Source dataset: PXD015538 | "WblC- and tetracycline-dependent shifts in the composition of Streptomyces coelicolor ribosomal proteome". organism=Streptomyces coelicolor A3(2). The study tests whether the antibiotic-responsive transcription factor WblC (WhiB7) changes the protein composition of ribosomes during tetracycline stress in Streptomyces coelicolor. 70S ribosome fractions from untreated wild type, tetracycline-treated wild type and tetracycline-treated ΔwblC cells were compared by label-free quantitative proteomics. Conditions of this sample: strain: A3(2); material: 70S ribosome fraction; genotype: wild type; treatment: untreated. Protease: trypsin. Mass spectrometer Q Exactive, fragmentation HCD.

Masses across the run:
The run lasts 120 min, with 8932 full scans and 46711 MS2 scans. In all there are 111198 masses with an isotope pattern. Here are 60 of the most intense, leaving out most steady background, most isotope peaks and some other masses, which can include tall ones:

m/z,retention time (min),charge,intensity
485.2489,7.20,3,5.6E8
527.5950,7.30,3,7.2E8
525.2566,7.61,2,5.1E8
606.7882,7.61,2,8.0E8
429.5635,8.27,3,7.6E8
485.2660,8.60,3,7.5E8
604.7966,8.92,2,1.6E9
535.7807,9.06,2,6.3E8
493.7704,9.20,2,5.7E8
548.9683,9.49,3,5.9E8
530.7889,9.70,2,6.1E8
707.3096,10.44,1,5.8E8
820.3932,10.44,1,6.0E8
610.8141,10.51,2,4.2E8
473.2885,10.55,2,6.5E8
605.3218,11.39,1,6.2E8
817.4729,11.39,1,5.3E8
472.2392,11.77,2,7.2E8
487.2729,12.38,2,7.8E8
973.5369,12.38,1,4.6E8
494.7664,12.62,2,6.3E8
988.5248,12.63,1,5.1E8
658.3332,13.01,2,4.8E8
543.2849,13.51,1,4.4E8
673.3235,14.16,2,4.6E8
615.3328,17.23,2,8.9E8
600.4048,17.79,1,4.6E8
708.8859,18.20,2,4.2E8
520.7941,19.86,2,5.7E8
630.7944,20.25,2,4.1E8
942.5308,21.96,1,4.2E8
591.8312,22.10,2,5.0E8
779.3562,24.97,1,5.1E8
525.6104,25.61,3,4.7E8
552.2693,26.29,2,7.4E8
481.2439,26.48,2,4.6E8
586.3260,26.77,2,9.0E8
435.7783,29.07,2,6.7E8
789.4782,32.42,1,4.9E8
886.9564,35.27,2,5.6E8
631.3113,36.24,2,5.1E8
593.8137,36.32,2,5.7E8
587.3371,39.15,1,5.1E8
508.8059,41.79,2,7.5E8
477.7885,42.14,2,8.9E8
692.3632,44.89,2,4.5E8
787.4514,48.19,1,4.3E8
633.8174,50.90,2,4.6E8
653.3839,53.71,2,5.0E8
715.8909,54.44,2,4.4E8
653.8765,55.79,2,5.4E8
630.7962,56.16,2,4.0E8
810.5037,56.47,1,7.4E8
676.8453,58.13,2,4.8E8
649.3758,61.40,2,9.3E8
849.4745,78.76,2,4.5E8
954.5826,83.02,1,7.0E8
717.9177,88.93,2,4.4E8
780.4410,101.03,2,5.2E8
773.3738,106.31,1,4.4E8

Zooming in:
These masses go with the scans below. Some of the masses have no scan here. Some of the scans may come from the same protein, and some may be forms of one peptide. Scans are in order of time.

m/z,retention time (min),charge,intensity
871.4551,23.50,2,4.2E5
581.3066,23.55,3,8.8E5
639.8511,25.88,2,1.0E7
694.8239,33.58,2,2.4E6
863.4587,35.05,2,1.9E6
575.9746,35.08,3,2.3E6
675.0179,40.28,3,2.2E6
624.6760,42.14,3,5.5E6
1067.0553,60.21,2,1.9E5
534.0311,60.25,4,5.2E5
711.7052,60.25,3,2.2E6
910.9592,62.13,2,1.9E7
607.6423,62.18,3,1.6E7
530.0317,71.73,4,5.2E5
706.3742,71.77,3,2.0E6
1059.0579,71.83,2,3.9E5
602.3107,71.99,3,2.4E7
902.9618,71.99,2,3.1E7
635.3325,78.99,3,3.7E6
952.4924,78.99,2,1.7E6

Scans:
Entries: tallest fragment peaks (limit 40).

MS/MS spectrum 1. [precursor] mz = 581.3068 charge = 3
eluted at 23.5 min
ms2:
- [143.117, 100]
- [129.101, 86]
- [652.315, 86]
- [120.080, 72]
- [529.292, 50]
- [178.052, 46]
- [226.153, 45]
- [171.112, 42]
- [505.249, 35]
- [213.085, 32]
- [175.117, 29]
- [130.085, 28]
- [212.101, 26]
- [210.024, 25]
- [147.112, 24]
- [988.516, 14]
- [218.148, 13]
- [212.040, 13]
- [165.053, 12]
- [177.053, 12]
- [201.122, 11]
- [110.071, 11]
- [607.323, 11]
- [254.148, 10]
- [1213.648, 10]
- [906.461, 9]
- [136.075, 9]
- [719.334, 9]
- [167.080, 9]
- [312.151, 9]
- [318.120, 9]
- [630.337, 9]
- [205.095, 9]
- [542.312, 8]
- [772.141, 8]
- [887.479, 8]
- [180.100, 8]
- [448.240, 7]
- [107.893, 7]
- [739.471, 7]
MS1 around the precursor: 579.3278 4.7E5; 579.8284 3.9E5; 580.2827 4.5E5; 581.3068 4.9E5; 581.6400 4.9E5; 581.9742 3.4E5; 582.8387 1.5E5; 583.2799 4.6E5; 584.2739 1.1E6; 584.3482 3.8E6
Assignment: GLM[Oxidation]PNPKTGTVTPDVAK (confidence 90%)
Peak labels: 143.117 (a2), 129.101 (y1-H2O), 529.292 (y5), 171.112 (b2), 130.085 (y1-NH3), 147.112 (y1), 988.516 (y10), 218.148 (y2), 201.122 (y2-NH3), 607.323 (b12 2+), 254.148 (b3-CH4SO), 1213.648 (y12), 312.151 (int(PDV)), 630.337 (y6), 887.479 (y9)

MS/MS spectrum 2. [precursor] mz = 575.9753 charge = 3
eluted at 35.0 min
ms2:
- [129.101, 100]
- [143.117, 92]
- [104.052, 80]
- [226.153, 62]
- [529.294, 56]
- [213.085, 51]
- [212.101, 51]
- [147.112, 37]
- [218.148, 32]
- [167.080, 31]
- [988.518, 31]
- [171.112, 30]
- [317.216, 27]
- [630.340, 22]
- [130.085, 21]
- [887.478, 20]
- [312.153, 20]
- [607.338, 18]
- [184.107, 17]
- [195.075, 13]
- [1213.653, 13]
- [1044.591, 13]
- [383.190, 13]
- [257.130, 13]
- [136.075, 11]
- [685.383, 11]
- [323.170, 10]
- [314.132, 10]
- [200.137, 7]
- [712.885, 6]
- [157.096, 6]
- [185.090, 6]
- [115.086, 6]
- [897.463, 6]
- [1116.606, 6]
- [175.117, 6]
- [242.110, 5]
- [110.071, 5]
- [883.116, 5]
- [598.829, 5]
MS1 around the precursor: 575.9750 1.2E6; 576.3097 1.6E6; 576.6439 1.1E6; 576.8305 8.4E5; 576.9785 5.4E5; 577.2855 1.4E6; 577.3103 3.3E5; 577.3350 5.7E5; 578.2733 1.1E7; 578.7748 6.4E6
Relative to scan 1, this peptide measures about 15.99 Da lighter. Shared peaks include that scan's b2, y1, y2, y5, y6, y9 and y10.
Assignment: GLMPNPKTGTVTPDVAK (confidence 99%)
Peak labels: 129.101 (y1-H2O), 143.117 (a2), 104.052 (M immonium), 226.153 (int(PK)), 529.294 (y5), 213.085 (int(PD)), 212.101 (int(PN)), 147.112 (y1), 218.148 (y2), 988.518 (y10), 171.112 (b2), 317.216 (y3), 630.340 (y6), 130.085 (y1-NH3), 887.478 (y9), 312.153 (int(PDV)), 607.338 (y12 2+), 184.107 (int(PN-CO)), 383.190 (int(PDVA)), 314.132 (int(TPD)), 200.137 (y2-H2O), 712.885 (y14 2+), 185.090 (int(PD-CO)), 598.829 (y12-NH3 2+)

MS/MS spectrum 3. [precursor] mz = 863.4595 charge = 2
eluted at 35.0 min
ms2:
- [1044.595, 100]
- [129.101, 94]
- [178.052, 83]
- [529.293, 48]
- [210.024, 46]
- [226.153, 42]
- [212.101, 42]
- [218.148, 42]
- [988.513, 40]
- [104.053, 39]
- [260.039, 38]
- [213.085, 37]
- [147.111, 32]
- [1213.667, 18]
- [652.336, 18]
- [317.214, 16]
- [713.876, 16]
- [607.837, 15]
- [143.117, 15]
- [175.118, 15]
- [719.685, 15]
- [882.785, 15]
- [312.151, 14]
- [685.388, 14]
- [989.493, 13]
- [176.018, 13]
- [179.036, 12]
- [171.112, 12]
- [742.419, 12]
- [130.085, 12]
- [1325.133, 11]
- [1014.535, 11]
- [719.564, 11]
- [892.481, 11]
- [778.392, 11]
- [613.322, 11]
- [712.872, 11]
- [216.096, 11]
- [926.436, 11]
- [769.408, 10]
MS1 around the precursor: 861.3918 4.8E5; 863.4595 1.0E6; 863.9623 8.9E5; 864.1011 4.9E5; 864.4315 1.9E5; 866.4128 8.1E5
Same neutral mass as scan 2, in a different charge state and at about the same time. The peaks in common include that scan's b2, y1, y2, y3, y5 and y10.
Assignment: GLMPNPKTGTVTPDVAK (confidence 90%)
Peak labels: 129.101 (y1-H2O), 529.293 (y5), 218.148 (y2), 988.513 (y10), 104.053 (M immonium), 147.111 (y1), 1213.667 (y12), 317.214 (y3), 143.117 (a2), 312.151 (int(PDV)), 171.112 (b2), 130.085 (y1-NH3), 613.322 (y6-NH3), 769.408 (y15-H2O 2+)

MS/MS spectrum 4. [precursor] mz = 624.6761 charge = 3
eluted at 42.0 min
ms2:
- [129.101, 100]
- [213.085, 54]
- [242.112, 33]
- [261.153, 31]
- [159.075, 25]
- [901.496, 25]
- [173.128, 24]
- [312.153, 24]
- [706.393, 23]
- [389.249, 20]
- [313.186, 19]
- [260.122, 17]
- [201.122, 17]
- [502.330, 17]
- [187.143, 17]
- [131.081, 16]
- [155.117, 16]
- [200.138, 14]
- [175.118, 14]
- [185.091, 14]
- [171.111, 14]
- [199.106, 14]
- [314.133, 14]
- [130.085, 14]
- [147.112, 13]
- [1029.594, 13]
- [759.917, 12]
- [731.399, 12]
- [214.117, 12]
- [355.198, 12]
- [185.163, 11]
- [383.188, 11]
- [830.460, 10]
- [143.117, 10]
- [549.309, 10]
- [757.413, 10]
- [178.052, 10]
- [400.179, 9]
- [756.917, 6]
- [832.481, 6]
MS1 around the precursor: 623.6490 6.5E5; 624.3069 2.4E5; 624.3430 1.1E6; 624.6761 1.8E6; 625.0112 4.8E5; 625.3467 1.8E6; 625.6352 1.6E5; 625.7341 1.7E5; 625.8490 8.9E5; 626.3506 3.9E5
Assignment: TGTVTPDVAKAVNDIKGGK via the M+1 peak (confidence 99%)
Peak labels: 129.101 (y1-H2O), 242.112 (b3-H2O), 261.153 (y3), 159.075 (b2), 901.496 (y9), 312.153 (int(PDV)), 706.393 (y14 2+), 389.249 (y4), 260.122 (b3), 502.330 (y5), 131.081 (y3 2+), 314.133 (int(TPD)), 130.085 (y1-NH3), 147.112 (y1), 1029.594 (y10), 731.399 (y7), 383.188 (int(PDVA)), 830.460 (y8), 757.413 (y15 2+ iso1), 400.179 (int(AVND)), 756.917 (y15 2+)

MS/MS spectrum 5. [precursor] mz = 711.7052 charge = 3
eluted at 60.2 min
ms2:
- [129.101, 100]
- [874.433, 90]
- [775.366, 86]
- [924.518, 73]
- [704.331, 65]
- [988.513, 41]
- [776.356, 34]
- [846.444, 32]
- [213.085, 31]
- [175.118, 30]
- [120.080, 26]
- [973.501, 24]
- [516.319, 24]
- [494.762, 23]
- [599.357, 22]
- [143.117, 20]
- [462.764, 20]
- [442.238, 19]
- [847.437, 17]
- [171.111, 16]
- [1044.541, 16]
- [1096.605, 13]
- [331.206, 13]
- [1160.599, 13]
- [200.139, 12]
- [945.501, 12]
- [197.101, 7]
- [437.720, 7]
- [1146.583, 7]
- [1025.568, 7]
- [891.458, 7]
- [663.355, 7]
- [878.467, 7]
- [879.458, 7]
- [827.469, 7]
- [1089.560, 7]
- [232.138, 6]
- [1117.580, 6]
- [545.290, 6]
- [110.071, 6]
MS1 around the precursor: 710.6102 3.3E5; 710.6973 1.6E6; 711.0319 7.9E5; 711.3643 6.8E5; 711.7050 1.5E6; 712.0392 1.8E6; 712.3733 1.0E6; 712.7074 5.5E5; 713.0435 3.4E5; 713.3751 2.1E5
Assignment: GRLDFDAVVATPDLM[Oxidation]GKVGR (confidence 99%)
Peak labels: 874.433 (b8), 775.366 (b7), 924.518 (y9-CH4SO), 704.331 (b6), 988.513 (y9), 846.444 (y16 2+), 213.085 (int(PD)), 175.118 (y1), 120.080 (F immonium), 973.501 (b9), 516.319 (y5), 494.762 (y9 2+), 599.357 (y6-CH4SO), 143.117 (int(AV-CO)), 462.764 (y9-CH4SO 2+), 442.238 (b4), 171.111 (int(AV)), 1044.541 (b10), 1096.605 (y11-CH4SO), 331.206 (y3), 1160.599 (y11), 945.501 (a9), 197.101 (b2-NH3), 437.720 (b8 2+), 1025.568 (y10-CH4SO), 891.458 (y8), 663.355 (y6), 827.469 (y8-CH4SO), 1089.560 (y10), 232.138 (y2), 545.290 (y10 2+)

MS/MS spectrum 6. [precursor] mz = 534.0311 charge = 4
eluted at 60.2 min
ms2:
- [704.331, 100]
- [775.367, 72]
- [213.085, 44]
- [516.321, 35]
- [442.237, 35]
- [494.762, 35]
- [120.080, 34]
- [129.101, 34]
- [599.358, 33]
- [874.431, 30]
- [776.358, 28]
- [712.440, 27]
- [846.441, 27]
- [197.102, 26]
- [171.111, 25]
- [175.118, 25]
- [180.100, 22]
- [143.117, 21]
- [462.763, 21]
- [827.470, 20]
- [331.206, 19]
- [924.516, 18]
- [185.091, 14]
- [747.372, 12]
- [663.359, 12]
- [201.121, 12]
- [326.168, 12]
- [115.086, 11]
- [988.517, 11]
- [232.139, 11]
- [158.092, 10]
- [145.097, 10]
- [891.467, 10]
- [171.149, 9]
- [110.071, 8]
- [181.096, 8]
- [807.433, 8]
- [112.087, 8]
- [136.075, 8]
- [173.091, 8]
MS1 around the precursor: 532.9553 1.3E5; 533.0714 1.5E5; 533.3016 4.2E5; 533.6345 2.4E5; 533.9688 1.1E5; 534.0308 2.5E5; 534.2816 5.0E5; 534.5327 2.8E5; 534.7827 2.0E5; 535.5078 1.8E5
Same neutral mass as scan 5, at another charge and at about the same time. Recurring here: scan 5's y2, y3, y5, y6, y8, y9, y9 2+ and y16 2+.
Assignment: GRLDFDAVVATPDLM[Oxidation]GKVGR (confidence 99%)
Peak labels: 704.331 (b6), 775.367 (b7), 213.085 (int(PD)), 516.321 (y5), 442.237 (b4), 494.762 (y9 2+), 120.080 (F immonium), 599.358 (y6-CH4SO), 874.431 (b8), 712.440 (y7-CH4SO), 846.441 (y16 2+), 197.102 (b2-NH3), 171.111 (int(AV)), 175.118 (y1), 143.117 (int(AV-CO)), 462.763 (y9-CH4SO 2+), 827.470 (y8-CH4SO), 331.206 (y3), 924.516 (y9-CH4SO), 185.091 (int(PD-CO)), 747.372 (a7), 663.359 (y6), 326.168 (int(PDL)), 988.517 (y9), 232.139 (y2), 158.092 (y1-NH3), 145.097 (int(AT-CO)), 891.467 (y8), 112.087 (R-NH3 immonium), 173.091 (int(AT))

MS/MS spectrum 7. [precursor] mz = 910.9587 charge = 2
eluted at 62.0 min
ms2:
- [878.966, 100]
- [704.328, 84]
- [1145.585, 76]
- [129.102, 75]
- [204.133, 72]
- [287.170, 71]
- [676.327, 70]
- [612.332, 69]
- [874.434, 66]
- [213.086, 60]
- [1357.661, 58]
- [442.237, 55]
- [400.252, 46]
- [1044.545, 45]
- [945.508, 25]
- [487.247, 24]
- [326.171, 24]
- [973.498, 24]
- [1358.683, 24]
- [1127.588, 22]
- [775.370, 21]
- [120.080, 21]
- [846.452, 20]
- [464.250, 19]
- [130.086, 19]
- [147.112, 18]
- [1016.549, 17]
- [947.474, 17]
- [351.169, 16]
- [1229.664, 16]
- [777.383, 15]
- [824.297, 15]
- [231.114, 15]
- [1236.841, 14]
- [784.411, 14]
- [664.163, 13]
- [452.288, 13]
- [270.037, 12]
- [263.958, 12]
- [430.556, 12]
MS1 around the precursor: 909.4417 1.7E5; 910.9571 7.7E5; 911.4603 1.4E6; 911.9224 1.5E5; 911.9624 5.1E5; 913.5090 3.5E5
Compared with scan 5, the neutral mass is about 312.19 Da lighter. Recurring here: that scan's b4, b6, b7, b8, b9 and b10. Shifted by that mass: scan 5's y5 to 204.133 (y2 here), y6 to 351.169 (y3 here), y9 to 676.327 (y6 here), y10 to 777.383 (y7 here).
Assignment: GRLDFDAVVATPDLM[Oxidation]GK (confidence 99%)
Peak labels: 704.328 (b6), 1145.585 (b11), 129.102 (y1-H2O), 204.133 (y2), 287.170 (y3-CH4SO), 676.327 (y6), 612.332 (y6-CH4SO), 874.434 (b8), 213.086 (int(PD)), 1357.661 (b13), 442.237 (b4), 400.252 (y4-CH4SO), 1044.545 (b10), 945.508 (a9), 487.247 (b9 2+), 326.171 (int(PDL)), 973.498 (b9), 1127.588 (b11-H2O), 775.370 (b7), 120.080 (F immonium), 464.250 (y4), 130.086 (y1-NH3), 147.112 (y1), 1016.549 (a10), 947.474 (y9), 351.169 (y3), 777.383 (y7), 784.411 (y8-CH4SO)

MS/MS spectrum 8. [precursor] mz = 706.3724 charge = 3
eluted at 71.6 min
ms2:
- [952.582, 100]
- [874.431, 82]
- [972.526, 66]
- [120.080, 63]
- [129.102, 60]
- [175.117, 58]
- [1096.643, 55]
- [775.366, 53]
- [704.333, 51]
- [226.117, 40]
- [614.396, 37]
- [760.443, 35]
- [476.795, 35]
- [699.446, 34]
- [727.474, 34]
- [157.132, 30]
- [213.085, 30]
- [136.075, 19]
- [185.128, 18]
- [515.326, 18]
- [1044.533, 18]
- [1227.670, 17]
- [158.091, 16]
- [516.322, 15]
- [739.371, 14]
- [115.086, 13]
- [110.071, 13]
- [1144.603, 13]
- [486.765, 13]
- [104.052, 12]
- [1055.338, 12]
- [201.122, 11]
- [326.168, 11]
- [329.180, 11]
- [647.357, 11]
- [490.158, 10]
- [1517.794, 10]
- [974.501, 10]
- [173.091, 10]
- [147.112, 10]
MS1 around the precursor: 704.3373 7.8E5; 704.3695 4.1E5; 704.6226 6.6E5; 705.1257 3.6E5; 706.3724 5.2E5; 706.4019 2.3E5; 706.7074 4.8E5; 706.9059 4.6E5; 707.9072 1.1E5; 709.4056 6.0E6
Relative to scan 5, the neutral mass is about 16.00 Da lighter. The peaks in common include scan 5's b6, b7, b8, b10, y1 and y5. Shifted by that mass, divided by the ion's charge: that scan's y6 to 647.357, y9 to 972.526, y9 2+ to 486.765, y11 to 1144.603.
Assignment: GRLDFDAVVATPDLMGKVGR (confidence 99%)
Peak labels: 874.431 (b8), 972.526 (y9), 120.080 (F immonium), 175.117 (y1), 775.366 (b7), 704.333 (b6), 760.443 (y7), 213.085 (int(PD)), 1044.533 (b10), 158.091 (y1-NH3), 516.322 (y5), 1144.603 (y11), 486.765 (y9 2+), 104.052 (M immonium), 326.168 (int(PDL)), 647.357 (y6), 173.091 (int(AT))

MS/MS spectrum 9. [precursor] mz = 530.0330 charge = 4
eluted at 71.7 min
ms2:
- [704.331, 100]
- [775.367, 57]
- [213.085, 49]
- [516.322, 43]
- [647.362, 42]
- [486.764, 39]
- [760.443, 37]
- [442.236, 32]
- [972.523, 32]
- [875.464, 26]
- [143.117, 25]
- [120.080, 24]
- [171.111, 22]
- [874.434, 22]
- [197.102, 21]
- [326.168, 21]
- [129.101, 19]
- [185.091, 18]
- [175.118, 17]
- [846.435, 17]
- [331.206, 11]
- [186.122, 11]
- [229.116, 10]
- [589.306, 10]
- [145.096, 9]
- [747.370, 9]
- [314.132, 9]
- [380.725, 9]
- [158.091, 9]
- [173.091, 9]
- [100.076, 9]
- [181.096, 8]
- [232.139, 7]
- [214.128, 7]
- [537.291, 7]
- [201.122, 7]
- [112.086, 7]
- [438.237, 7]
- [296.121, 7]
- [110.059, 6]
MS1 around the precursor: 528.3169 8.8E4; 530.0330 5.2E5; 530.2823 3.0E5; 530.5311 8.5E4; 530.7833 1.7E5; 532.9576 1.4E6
Same neutral mass as scan 8, at another charge and at about the same time. The peaks in common include scan 8's b7, b8, y1, y5, y6, y7, y9 and y9 2+.
Assignment: GRLDFDAVVATPDLMGKVGR (confidence 99%)
Peak labels: 704.331 (b6), 775.367 (b7), 213.085 (int(PD)), 516.322 (y5), 647.362 (y6), 486.764 (y9 2+), 760.443 (y7), 442.236 (b4), 972.523 (y9), 875.464 (y8), 143.117 (int(AV-CO)), 120.080 (F immonium), 171.111 (int(AV)), 874.434 (b8), 197.102 (b2-NH3), 326.168 (int(PDL)), 185.091 (int(PD-CO)), 175.118 (y1), 846.435 (a8), 331.206 (y3), 186.122 (int(GK)), 229.116 (int(LD)), 589.306 (b5), 145.096 (int(AT-CO)), 747.370 (a7), 314.132 (int(TPD)), 380.725 (y7 2+), 158.091 (y1-NH3), 173.091 (int(AT)), 232.139 (y2), 214.128 (b2), 537.291 (y10 2+), 201.122 (int(LD-CO)), 112.086 (R-NH3 immonium), 438.237 (y8 2+), 296.121 (int(TPD-H2O))

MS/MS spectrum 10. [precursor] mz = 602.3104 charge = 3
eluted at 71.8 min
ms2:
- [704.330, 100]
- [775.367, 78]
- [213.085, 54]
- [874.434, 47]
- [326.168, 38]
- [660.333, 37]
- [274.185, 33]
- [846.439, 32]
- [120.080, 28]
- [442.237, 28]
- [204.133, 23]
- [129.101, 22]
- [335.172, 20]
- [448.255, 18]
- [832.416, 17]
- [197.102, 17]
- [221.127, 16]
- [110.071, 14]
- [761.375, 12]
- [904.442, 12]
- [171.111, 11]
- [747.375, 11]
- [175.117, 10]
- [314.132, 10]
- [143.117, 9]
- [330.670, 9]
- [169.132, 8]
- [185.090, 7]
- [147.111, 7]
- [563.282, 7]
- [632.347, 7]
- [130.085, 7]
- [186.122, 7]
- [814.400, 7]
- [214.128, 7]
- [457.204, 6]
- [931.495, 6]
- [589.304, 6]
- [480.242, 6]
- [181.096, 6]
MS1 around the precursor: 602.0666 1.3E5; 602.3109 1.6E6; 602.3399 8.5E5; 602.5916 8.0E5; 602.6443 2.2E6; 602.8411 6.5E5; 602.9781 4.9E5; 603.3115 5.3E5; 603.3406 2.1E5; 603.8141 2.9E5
Relative to scan 7, this peptide measures about 15.99 Da lighter. The peaks in common include scan 7's b4, b6, b7, b8, y1 and y2. Shifted by that mass: scan 7's y3 to 335.172, y4 to 448.255, y6 to 660.333, y7 to 761.375.
Assignment: GRLDFDAVVATPDLMGK (confidence 99%)
Peak labels: 704.330 (b6), 775.367 (b7), 213.085 (int(PD)), 874.434 (b8), 326.168 (int(PDL)), 660.333 (y6), 846.439 (a8), 120.080 (F immonium), 442.237 (b4), 204.133 (y2), 129.101 (y1-H2O), 335.172 (y3), 448.255 (y4), 832.416 (y8), 197.102 (b2-NH3), 761.375 (y7), 171.111 (int(AV)), 747.375 (a7), 314.132 (int(TPD)), 143.117 (int(AV-CO)), 330.670 (y6 2+), 185.090 (int(PD-CO)), 147.111 (y1), 563.282 (y5), 130.085 (y1-NH3), 186.122 (y2-H2O), 814.400 (y8-H2O), 214.128 (b2), 457.204 (int(PDLM)), 589.304 (b5)

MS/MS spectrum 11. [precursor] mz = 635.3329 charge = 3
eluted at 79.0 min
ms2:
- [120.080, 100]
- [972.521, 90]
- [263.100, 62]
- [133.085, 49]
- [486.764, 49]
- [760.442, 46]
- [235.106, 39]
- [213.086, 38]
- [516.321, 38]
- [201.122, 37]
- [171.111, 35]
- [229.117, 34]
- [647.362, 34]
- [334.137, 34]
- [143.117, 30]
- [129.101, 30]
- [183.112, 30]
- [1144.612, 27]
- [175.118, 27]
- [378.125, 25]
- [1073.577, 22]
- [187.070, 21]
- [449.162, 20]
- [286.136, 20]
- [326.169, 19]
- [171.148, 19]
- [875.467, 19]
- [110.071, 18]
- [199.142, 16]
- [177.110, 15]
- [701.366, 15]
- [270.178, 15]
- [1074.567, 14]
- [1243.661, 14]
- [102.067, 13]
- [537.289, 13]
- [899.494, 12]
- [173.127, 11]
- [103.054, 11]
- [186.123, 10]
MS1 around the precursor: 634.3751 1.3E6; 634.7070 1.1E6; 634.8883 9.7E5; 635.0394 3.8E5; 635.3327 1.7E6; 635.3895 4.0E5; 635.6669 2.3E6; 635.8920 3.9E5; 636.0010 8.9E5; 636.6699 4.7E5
Compared with scan 8, the neutral mass is about 213.12 Da lighter. The peaks in common include scan 8's y1, y5, y6, y7, y9, y9 2+ and y11.
Assignment: LDFDAVVATPDLMGKVGR (confidence 99%)
Peak labels: 120.080 (F immonium), 972.521 (y9), 263.100 (int(DF)), 486.764 (y9 2+), 760.442 (y7), 235.106 (int(DF-CO)), 213.086 (int(PD)), 516.321 (y5), 201.122 (a2), 171.111 (int(AV)), 229.117 (b2), 647.362 (y6), 334.137 (int(FDA)), 143.117 (int(AV-CO)), 1144.612 (y11), 175.118 (y1), 378.125 (int(DFD)), 1073.577 (y10), 187.070 (int(DA)), 449.162 (int(DFDA)), 286.136 (int(DAV)), 326.169 (int(PDL)), 171.148 (int(VV-CO)), 875.467 (y8), 199.142 (int(VV)), 270.178 (int(AVV)), 1243.661 (y12), 537.289 (y10 2+), 186.123 (int(GK))

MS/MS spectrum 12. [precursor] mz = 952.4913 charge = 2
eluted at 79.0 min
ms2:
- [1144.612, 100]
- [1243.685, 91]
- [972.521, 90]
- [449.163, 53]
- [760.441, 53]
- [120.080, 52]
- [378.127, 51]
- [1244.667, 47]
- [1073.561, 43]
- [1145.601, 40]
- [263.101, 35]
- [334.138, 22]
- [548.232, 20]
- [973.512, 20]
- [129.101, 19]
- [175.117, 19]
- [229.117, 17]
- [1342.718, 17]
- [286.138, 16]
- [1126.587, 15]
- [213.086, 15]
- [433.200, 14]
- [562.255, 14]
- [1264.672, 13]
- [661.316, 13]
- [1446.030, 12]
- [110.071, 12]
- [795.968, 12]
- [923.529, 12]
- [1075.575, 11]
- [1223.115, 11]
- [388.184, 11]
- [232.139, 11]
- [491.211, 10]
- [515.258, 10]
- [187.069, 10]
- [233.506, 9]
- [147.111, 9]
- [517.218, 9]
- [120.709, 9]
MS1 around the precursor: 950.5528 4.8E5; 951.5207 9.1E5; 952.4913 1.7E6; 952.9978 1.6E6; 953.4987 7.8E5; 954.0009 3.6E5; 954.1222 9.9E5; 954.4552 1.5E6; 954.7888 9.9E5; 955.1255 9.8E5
Same neutral mass as scan 11, at another charge and at about the same time. Shared peaks include that scan's b2, y1, y7, y9, y10, y11 and y12.
Assignment: LDFDAVVATPDLMGKVGR (confidence 99%)
Peak labels: 1144.612 (y11), 1243.685 (y12), 972.521 (y9), 449.163 (int(DFDA)), 760.441 (y7), 120.080 (F immonium), 378.127 (int(DFD)), 1073.561 (y10), 263.101 (int(DF)), 334.138 (int(FDA)), 175.117 (y1), 229.117 (b2), 1342.718 (y13), 286.138 (int(DAV)), 1126.587 (y11-H2O), 213.086 (int(PD)), 562.255 (b5), 661.316 (b6), 232.139 (y2), 491.211 (b4), 187.069 (int(DA))

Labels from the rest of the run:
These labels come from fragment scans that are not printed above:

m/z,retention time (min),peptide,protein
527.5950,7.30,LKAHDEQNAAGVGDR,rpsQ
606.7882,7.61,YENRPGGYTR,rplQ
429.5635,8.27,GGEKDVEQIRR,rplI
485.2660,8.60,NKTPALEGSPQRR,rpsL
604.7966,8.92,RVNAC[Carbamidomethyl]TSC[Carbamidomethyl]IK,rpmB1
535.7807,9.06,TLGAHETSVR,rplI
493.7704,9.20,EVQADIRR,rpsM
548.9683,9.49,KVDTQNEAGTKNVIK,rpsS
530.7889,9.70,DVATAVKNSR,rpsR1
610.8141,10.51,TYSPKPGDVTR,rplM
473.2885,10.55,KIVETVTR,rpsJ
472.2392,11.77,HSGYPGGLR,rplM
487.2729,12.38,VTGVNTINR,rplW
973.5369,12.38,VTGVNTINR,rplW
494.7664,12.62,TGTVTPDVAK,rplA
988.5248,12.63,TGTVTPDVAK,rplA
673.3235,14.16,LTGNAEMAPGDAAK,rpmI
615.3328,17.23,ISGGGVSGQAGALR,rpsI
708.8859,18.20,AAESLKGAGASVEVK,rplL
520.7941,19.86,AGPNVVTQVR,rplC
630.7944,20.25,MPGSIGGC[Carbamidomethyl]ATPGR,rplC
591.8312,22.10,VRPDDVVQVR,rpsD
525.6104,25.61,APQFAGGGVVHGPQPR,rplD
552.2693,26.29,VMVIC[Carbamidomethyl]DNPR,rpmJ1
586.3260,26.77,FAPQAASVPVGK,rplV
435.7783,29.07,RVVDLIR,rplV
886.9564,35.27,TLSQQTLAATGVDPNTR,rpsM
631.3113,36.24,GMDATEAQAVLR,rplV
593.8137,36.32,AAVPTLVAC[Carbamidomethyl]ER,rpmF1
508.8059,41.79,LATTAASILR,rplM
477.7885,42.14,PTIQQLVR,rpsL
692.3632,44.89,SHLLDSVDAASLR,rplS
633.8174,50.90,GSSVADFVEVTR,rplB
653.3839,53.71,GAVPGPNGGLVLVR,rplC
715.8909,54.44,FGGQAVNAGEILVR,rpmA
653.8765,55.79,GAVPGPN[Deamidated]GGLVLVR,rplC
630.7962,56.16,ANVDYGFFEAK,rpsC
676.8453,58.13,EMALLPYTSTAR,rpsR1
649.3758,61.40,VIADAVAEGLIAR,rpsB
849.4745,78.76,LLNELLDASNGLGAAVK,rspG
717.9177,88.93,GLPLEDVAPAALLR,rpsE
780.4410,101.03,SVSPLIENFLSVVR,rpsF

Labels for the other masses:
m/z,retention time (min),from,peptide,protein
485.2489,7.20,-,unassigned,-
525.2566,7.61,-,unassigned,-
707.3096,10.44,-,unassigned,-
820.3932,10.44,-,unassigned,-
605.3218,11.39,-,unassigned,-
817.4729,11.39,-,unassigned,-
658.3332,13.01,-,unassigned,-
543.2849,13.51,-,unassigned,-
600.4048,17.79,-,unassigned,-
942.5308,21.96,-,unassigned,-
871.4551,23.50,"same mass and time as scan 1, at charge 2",GLM[Oxidation]PNPKTGTVTPDVAK,rplA
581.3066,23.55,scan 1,GLM[Oxidation]PNPKTGTVTPDVAK,rplA
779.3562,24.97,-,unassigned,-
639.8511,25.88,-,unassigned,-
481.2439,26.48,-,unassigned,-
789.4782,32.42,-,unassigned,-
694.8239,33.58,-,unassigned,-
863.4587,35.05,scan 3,GLMPNPKTGTVTPDVAK,rplA
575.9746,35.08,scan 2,GLMPNPKTGTVTPDVAK,rplA
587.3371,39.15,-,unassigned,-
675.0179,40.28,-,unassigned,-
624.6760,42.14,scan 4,TGTVTPDVAKAVNDIKGGK via the M+1 peak,rplA
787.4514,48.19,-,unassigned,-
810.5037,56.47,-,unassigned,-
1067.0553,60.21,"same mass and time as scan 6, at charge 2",GRLDFDAVVATPDLM[Oxidation]GKVGR,rplA
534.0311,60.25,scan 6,GRLDFDAVVATPDLM[Oxidation]GKVGR,rplA
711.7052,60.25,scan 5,GRLDFDAVVATPDLM[Oxidation]GKVGR,rplA
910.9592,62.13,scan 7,GRLDFDAVVATPDLM[Oxidation]GK,rplA
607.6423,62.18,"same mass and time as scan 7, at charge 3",GRLDFDAVVATPDLM[Oxidation]GK,rplA
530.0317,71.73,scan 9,GRLDFDAVVATPDLMGKVGR,rplA
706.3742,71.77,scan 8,GRLDFDAVVATPDLMGKVGR,rplA
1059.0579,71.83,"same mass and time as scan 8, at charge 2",GRLDFDAVVATPDLMGKVGR,rplA
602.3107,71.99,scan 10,GRLDFDAVVATPDLMGK,rplA
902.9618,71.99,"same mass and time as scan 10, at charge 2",GRLDFDAVVATPDLMGK,rplA
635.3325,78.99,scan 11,LDFDAVVATPDLMGKVGR,rplA
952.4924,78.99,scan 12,LDFDAVVATPDLMGKVGR,rplA
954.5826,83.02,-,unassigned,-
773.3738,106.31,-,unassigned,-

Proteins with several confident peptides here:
- Scans 1, 2, 3, 4, 5, 6, 7, 8, 9, 10, 11 and 12: 5 peptides of Large ribosomal subunit protein uL1 (rplA, P48950). These scans cover residues 107-126 and 135-160 of its 241 residues.